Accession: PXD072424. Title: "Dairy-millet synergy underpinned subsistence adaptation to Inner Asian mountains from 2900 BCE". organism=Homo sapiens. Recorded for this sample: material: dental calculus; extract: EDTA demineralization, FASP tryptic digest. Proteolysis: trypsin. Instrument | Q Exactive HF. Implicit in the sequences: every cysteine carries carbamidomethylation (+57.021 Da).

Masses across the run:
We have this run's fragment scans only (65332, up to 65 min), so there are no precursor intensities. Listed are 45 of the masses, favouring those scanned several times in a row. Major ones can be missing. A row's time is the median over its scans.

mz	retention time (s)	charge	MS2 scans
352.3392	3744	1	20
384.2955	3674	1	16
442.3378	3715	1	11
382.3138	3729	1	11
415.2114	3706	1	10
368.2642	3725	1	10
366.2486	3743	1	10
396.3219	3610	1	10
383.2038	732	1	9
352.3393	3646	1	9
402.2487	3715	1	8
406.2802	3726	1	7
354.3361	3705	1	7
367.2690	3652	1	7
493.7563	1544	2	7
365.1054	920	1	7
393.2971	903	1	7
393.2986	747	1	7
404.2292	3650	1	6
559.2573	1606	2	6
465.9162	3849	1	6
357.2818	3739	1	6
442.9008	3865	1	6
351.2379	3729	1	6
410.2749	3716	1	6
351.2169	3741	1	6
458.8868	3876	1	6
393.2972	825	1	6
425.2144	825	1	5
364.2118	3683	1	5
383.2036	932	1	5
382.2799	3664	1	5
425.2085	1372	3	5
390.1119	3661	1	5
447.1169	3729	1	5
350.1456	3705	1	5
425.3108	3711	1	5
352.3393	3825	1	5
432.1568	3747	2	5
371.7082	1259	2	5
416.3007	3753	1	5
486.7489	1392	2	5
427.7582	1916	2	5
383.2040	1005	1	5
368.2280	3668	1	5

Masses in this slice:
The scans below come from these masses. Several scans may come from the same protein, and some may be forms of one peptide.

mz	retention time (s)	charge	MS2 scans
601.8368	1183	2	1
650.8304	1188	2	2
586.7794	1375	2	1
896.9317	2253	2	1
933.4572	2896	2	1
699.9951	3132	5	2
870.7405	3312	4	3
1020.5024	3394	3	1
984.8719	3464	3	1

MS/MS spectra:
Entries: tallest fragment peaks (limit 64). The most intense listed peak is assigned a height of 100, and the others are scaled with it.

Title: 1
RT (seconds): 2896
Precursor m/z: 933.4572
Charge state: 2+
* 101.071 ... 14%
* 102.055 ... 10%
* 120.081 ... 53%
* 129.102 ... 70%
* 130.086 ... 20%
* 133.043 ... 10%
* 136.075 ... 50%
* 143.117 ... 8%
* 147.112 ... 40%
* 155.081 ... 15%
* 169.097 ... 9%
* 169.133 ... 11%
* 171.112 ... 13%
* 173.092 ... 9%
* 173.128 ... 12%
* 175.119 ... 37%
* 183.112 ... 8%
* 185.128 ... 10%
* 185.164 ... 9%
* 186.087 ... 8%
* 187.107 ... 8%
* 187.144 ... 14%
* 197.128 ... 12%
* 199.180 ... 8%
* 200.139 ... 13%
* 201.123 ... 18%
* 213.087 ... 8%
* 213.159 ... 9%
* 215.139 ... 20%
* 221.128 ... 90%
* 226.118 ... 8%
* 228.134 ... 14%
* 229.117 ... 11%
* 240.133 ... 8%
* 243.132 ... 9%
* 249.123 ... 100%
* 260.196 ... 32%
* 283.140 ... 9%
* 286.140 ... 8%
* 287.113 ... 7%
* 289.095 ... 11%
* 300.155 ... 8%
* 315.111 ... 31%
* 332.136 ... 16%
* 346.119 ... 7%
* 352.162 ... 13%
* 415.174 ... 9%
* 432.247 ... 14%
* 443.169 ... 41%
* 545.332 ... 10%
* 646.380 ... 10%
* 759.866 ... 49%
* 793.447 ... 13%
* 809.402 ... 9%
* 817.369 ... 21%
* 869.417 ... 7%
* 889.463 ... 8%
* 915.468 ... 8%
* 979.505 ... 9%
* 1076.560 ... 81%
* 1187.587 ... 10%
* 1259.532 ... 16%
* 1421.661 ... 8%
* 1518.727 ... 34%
Annotation:
- 147.112: y1
- 260.196: y2
- 432.247: y4
- 545.332: y5
- 646.380: y6
- 793.447: y7
- 979.505: y9
- 1076.560: y10
- 1421.661: y13
- 1518.727: y14
- 759.866: y14²⁺
- 809.402: y15²⁺
- 249.123: b2
- 129.102: y1-H2O
- 130.086: y1-NH3
- 1187.587: y11-NH3
- 221.128: a2
- 143.117: int(LG-CO)
- 155.081: int(PG)
- 169.133: int(VP-CO)
- 171.112: int(LG)
- 187.144: int(TL-CO)
- 197.128: int(VP)
- 201.123: int(N(deam)I-CO)
- 215.139: int(TL)
- 226.118: int(QP)
- 229.117: int(N(deam)I)
- 283.140: int(QPG)
- 286.140: int(LGN(deam))
- 289.095: int(CQ)
- 315.111: int(PGC)
- 346.119: int(GCQ)
- 443.169: int(PGCQ)
- 101.071: imm. Q
- 102.055: imm. E
- 120.081: imm. F
- 133.043: imm. C(cam)
Matches:
1. TFVPGCQPGEFTLGN(deam)IK: 0.98
Protein: Neutrophil gelatinase-associated lipocalin (LCN2, P80188)

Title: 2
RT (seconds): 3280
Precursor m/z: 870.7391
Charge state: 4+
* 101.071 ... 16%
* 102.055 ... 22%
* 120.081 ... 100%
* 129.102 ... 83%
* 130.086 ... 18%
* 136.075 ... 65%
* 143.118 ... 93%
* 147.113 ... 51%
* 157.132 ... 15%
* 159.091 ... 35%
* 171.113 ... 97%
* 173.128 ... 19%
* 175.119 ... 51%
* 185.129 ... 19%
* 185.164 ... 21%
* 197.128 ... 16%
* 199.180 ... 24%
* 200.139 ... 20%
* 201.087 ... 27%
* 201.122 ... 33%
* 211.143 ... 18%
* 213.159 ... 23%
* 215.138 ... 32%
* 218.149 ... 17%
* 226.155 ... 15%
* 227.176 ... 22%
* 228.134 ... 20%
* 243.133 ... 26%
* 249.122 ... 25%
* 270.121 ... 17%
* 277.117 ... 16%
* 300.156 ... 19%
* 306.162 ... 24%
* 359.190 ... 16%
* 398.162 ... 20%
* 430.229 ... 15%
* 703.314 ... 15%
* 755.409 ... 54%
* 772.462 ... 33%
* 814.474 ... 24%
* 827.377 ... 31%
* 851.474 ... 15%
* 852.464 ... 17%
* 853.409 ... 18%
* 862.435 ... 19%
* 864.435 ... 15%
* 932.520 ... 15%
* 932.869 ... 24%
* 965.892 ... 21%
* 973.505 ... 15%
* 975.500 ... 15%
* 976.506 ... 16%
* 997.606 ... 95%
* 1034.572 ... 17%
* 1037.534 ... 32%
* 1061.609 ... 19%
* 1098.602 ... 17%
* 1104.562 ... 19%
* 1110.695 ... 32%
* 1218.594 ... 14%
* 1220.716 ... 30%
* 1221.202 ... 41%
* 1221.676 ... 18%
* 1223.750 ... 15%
Annotation:
- 147.113: y1
- 218.149: y2
- 772.462: y7
- 997.606: y9
- 1110.695: y10
- 1223.750: y11
- 1034.572: y19²⁺
- 1220.716: y22²⁺
- 932.520: y25³⁺
- 171.113: b2
- 300.156: b3
- 129.102: y1-H2O
- 130.086: y1-NH3
- 200.139: y2-H2O
- 201.122: y2-NH3
- 143.118: a2
- 101.071: imm. Q
- 102.055: imm. E
- 120.081: imm. F
Matches:
1. VAEGTQVLELPFKGDDITMVLILPKPEKSLAK: 0.90
Protein: Antithrombin-III (SERPINC1, P01008)

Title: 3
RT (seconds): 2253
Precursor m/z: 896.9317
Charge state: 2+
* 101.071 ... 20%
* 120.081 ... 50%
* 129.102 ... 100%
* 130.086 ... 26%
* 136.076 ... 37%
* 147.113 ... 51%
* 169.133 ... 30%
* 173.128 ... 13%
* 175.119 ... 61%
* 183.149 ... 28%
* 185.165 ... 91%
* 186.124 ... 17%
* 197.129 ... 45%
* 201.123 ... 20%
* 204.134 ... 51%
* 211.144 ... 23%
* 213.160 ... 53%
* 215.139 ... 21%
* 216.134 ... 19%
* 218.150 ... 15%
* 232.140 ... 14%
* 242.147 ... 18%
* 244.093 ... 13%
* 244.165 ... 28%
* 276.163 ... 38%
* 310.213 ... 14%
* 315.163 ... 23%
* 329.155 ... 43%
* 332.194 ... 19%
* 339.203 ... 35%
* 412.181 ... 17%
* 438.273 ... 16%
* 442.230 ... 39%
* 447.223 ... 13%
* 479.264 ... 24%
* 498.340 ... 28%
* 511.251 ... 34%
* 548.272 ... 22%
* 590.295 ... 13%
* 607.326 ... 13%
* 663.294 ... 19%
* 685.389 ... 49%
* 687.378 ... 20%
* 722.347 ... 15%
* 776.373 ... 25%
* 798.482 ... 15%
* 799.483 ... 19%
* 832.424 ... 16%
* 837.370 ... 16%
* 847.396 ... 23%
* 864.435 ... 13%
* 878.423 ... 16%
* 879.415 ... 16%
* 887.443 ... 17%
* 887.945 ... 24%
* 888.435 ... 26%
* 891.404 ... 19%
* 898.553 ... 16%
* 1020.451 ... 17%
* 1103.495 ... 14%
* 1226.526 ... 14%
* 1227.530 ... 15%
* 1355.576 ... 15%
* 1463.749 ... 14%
Annotation:
- 147.113: y1
- 204.134: y2
- 332.194: y3
- 479.264: y4
- 607.326: y5
- 722.347: y6
- 837.370: y7
- 1227.530: y10
- 1355.576: y11
- 847.396: y14²⁺
- 197.129: b2
- 310.213: b3
- 438.273: b4
- 129.102: y1-H2O
- 130.086: y1-NH3
- 186.124: y2-H2O
- 315.163: y3-NH3
- 590.295: y5-NH3
- 169.133: a2
- 339.203: int(PLQ)
- 101.071: imm. Q
- 120.081: imm. F
Matches:
1. VPLQQN(deam)FQDN(deam)QFQGK: 0.55
2. VPLQQNFQ(deam)DN(deam)QFQGK: 0.30
3. VPLQQ(deam)NFQDN(deam)QFQGK: 0.05
Same sequence; the site is what is uncertain.
Protein: Neutrophil gelatinase-associated lipocalin (LCN2, P80188)

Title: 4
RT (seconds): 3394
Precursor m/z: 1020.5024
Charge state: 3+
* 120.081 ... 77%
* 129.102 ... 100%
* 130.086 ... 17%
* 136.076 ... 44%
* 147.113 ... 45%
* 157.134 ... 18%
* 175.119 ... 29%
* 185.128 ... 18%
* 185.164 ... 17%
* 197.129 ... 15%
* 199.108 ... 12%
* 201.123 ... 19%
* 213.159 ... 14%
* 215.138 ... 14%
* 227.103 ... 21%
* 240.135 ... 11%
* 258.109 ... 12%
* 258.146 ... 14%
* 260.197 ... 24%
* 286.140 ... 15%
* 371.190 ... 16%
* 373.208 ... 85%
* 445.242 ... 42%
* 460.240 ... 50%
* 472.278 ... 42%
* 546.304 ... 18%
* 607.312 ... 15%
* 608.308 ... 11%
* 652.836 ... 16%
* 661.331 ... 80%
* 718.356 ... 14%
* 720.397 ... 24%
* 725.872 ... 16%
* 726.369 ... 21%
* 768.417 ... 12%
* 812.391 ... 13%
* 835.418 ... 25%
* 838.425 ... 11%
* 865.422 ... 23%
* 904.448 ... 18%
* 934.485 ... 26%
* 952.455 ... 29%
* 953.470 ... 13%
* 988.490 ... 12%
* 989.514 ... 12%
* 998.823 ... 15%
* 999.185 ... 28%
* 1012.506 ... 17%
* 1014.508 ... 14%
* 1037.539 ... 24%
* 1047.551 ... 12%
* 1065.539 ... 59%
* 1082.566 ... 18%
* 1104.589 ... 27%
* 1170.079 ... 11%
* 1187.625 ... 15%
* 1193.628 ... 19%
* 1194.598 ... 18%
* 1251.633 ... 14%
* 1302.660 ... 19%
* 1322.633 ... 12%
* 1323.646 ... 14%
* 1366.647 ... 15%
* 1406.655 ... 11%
Annotation:
- 147.113: y1
- 373.208: y3
- 460.240: y4
- 607.312: y5
- 720.397: y6
- 835.418: y7
- 934.485: y8
- 1104.589: y10
- 1251.633: y11
- 1366.647: y12
- 546.304: b4
- 661.331: b5
- 718.356: b6
- 865.422: b7
- 952.455: b8
- 1065.539: b9
- 1193.628: b10
- 725.872: b12²⁺
- 904.448: b15²⁺
- 1170.079: b20²⁺
- 129.102: y1-H2O
- 130.086: y1-NH3
- 258.146: y2-H2O
- 1187.625: y11-CH4SO
- 1302.660: y12-CH4SO
- 988.490: y17-H2O²⁺
- 652.836: b11-H2O²⁺
- 838.425: b14-NH3²⁺
- 1037.539: a9
- 1014.508: p-NH3³⁺
- 185.164: int(LV-CO)
- 199.108: int(PE-CO)
- 201.123: int(SL)
- 213.159: int(LV)
- 227.103: int(PE)
- 258.109: int(EQ)
- 371.190: int(EQL)
- 445.242: int(LFSP)
- 120.081: imm. F
- 726.369: b12²⁺ iso1
Matches:
1. FRIEDGFSLKEQLQ(deam)DM(ox)GLVDLFSPEK picked at isotope +1: 0.60
2. FRIEDGFSLKEQ(deam)LQDM(ox)GLVDLFSPEK picked at isotope +1: 0.30
Protein: Antithrombin-III (SERPINC1, P01008)

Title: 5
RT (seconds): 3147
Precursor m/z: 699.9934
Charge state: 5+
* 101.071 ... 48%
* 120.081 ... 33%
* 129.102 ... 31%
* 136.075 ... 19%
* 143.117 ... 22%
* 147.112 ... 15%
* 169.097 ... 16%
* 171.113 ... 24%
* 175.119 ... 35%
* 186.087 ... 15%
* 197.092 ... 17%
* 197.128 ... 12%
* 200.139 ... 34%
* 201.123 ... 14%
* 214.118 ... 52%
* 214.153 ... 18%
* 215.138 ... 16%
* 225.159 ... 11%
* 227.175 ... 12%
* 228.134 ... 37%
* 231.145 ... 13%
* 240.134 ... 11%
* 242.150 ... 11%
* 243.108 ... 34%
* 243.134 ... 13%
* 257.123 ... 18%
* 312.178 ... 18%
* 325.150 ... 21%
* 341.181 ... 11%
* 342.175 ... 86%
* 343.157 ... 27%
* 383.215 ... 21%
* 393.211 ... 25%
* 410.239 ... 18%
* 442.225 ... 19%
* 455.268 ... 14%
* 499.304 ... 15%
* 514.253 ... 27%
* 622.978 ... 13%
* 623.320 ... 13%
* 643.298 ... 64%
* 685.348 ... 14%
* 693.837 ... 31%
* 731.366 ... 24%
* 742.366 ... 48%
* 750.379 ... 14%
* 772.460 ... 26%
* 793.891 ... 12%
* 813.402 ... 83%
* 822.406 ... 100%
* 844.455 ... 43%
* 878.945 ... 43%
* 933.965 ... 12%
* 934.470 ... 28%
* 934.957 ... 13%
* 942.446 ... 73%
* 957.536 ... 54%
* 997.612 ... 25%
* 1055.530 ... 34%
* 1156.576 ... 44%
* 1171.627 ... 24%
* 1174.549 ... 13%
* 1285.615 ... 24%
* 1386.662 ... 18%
Compared with scan 2, the neutral mass is about 16.00 Da heavier. The peaks in common include that scan's b2, y1, y7 and y9.
Annotation:
- 147.112: y1
- 772.460: y7
- 997.612: y9
- 499.304: y9²⁺
- 171.113: b2
- 685.348: b7
- 129.102: y1-H2O
- 200.139: y2-H2O
- 201.123: y2-NH3
- 143.117: a2
- 101.071: imm. Q
- 120.081: imm. F
Matches:
1. VAEGTQVLELPFKGDDITM(ox)VLILPKPEKSLAK: 0.60
2. anything else: 0.40
Protein: Antithrombin-III (SERPINC1, P01008), if the peptide is right

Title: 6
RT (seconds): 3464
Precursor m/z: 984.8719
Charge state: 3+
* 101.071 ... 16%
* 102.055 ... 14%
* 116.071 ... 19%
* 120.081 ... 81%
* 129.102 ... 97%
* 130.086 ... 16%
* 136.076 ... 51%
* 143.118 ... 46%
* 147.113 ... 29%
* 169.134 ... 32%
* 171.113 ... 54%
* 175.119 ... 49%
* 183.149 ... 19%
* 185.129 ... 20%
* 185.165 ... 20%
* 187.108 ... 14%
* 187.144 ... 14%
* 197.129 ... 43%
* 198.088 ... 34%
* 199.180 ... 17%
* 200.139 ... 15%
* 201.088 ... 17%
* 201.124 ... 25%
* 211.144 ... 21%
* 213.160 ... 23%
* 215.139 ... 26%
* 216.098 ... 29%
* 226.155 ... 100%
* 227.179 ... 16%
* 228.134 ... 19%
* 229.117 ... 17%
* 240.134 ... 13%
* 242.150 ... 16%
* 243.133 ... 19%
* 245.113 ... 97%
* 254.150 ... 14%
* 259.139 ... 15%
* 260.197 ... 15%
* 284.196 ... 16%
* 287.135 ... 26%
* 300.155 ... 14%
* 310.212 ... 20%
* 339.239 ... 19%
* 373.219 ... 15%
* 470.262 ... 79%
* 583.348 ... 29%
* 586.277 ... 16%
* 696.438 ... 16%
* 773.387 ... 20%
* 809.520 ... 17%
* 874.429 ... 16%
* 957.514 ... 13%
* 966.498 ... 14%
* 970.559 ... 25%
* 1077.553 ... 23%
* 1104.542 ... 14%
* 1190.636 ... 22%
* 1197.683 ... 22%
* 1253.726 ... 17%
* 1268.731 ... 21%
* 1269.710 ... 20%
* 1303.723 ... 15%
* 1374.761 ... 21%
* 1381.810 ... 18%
Relative to scan 2, this peptide measures about 527.33 Da lighter. Recurring here: that scan's b2 and b3. Moved by the same mass: that scan's y9 to 470.262 (y4 here), y10 to 583.348 (y5 here).
Annotation:
- 245.113: y2
- 187.108: y3²⁺
- 470.262: y4
- 583.348: y5
- 696.438: y6
- 809.520: y7
- 171.113: b2
- 300.155: b3
- 586.277: b6
- 957.514: b18²⁺
- 143.118: a2
- 287.135: int(GTQ)
- 339.239: int(LPK)
- 101.071: imm. Q
- 102.055: imm. E
- 120.081: imm. F
Matches:
1. VAEGTQVLELPFKGDDITMVLILPKPE: 0.90
Protein: Antithrombin-III (SERPINC1, P01008)

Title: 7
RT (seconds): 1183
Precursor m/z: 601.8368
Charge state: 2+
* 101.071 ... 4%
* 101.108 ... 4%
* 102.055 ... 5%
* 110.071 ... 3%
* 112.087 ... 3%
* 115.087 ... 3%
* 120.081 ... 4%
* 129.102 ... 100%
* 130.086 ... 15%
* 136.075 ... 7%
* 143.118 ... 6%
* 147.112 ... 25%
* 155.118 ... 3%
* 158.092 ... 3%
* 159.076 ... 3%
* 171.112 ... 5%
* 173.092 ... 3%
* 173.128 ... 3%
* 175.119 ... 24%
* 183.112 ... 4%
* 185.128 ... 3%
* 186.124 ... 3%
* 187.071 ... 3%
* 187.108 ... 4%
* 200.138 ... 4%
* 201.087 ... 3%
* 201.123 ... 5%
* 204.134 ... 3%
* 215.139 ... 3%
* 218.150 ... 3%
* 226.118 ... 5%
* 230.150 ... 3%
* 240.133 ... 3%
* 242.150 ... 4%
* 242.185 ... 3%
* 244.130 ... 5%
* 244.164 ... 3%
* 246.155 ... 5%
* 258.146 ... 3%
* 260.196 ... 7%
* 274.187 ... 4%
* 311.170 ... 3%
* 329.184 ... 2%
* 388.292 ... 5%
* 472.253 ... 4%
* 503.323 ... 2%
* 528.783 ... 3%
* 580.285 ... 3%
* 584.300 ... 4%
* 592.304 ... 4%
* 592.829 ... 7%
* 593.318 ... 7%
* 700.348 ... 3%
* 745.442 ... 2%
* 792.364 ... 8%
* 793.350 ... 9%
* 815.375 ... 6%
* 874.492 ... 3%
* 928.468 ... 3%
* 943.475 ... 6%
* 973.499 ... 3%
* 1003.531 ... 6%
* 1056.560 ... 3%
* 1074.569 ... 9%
Annotation:
- 147.112: y1
- 388.292: y3
- 503.323: y4
- 745.442: y6
- 874.492: y7
- 215.139: b2
- 329.184: b3
- 700.348: b6
- 815.375: b7
- 928.468: b8
- 1056.560: b9
- 528.783: b9²⁺
- 129.102: y1-H2O
- 130.086: y1-NH3
- 311.170: b3-H2O
- 592.829: p-H2O²⁺
- 593.318: p-NH3²⁺
- 101.108: imm. K
- 102.055: imm. E
Matches:
1. LTNELQ(deam)N(deam)LKK: 0.98
Protein: Cilia- and flagella-associated protein 58 (CFAP58, Q5T655)

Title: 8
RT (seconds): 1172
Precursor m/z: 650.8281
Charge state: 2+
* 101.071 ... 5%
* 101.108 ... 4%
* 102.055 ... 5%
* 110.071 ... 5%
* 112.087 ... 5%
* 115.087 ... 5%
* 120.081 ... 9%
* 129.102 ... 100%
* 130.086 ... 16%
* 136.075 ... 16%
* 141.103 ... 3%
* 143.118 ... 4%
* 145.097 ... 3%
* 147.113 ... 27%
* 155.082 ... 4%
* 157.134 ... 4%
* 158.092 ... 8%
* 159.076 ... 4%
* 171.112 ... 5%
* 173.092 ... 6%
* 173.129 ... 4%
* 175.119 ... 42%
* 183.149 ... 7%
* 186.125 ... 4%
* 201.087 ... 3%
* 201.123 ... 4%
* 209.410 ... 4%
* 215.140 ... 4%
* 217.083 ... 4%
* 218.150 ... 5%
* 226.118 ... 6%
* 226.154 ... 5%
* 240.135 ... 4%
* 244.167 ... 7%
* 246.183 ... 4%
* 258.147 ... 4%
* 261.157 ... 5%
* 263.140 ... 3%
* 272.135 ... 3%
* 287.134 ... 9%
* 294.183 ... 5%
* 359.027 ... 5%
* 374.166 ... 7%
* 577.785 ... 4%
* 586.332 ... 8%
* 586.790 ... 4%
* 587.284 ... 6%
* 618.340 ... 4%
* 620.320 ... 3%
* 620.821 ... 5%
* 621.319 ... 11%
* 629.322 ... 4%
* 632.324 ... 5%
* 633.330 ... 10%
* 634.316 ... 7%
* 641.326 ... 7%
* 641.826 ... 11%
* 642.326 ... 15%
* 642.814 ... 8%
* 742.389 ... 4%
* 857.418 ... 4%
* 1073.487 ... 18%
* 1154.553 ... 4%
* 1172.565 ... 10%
Annotation:
- 147.113: y1
- 294.183: y2
- 742.389: y5
- 857.418: y6
- 1073.487: y8
- 1172.565: y9
- 586.790: y9²⁺
- 1154.553: b9
- 577.785: b9²⁺
- 129.102: y1-H2O
- 130.086: y1-NH3
- 101.108: a1
- 641.826: p-H2O²⁺
- 642.326: p-NH3²⁺
- 102.055: imm. E
- 112.087: imm. R-NH3
- 120.081: imm. F
- 136.075: imm. Y
Matches:
1. KVSQ(deam)N(deam)REYFK: 0.98
Protein: Neutrophil gelatinase-associated lipocalin (LCN2, P80188)

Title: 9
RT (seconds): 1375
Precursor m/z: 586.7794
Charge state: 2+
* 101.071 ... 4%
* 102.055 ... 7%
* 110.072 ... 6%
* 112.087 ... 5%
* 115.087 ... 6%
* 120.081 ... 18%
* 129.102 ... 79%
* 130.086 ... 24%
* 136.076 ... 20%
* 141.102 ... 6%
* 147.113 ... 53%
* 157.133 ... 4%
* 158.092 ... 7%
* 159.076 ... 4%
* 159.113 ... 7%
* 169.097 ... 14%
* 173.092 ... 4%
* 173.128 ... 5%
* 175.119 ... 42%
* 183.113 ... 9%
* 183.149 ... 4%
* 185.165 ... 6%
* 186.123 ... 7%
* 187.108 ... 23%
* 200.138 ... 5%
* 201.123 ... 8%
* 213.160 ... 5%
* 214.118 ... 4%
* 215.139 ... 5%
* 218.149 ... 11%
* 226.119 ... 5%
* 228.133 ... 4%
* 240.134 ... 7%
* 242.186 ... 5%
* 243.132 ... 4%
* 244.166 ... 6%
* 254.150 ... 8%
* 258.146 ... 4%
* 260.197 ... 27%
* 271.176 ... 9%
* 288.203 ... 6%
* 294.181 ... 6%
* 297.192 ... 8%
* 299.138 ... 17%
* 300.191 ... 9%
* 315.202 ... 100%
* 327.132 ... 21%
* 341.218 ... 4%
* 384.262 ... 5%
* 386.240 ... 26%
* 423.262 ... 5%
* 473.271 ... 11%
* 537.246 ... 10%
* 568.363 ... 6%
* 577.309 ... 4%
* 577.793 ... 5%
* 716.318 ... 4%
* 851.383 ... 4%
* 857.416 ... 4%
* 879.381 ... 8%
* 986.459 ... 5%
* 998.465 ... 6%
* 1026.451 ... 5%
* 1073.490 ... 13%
Relative to scan 8, the neutral mass is about 128.10 Da lighter. Shared peaks include scan 8's y1, y2, y6 and y8. Shifted by that mass: that scan's b9 to 1026.451 (b8 here).
Annotation:
- 147.113: y1
- 294.181: y2
- 857.416: y6
- 986.459: y7
- 1073.490: y8
- 537.246: y8²⁺
- 187.108: b2
- 716.318: b6
- 879.381: b7
- 1026.451: b8
- 129.102: y1-H2O
- 130.086: y1-NH3
- 169.097: b2-H2O
- 159.113: a2
- 851.383: a7
- 102.055: imm. E
- 112.087: imm. R-NH3
- 120.081: imm. F
- 136.076: imm. Y
Matches:
1. VSQ(deam)N(deam)REYFK: 0.99
Protein: Neutrophil gelatinase-associated lipocalin (LCN2, P80188)

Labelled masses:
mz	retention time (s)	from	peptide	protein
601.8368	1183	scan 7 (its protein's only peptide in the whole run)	LTNELQ(deam)N(deam)LKK	CFAP58 (rests on one peptide)
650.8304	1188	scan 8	KVSQ(deam)N(deam)REYFK	LCN2
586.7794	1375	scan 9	VSQ(deam)N(deam)REYFK	LCN2
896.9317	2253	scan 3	VPLQQN(deam)FQDN(deam)QFQGK (site uncertain)	LCN2
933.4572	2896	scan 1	TFVPGCQPGEFTLGN(deam)IK	LCN2
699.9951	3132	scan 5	VAEGTQVLELPFKGDDITM(ox)VLILPKPEKSLAK (uncertain)	SERPINC1, if the peptide is right
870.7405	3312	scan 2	VAEGTQVLELPFKGDDITMVLILPKPEKSLAK	SERPINC1
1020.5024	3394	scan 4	FRIEDGFSLKEQLQ(deam)DM(ox)GLVDLFSPEK picked at isotope +1 (uncertain)	SERPINC1
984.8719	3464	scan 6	VAEGTQVLELPFKGDDITMVLILPKPE	SERPINC1

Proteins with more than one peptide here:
- Scans 1, 3, 8 and 9: 4 peptides of Neutrophil gelatinase-associated lipocalin (LCN2, P80188). These scans cover residues 36-50, 102-118 and 145-154 of its 198 residues.
- Scans 2, 4 and 6: 3 peptides of Antithrombin-III (SERPINC1, P01008). These scans cover residues 295-326 and 355-380 of its 464 residues. Scan 5 may belong here too.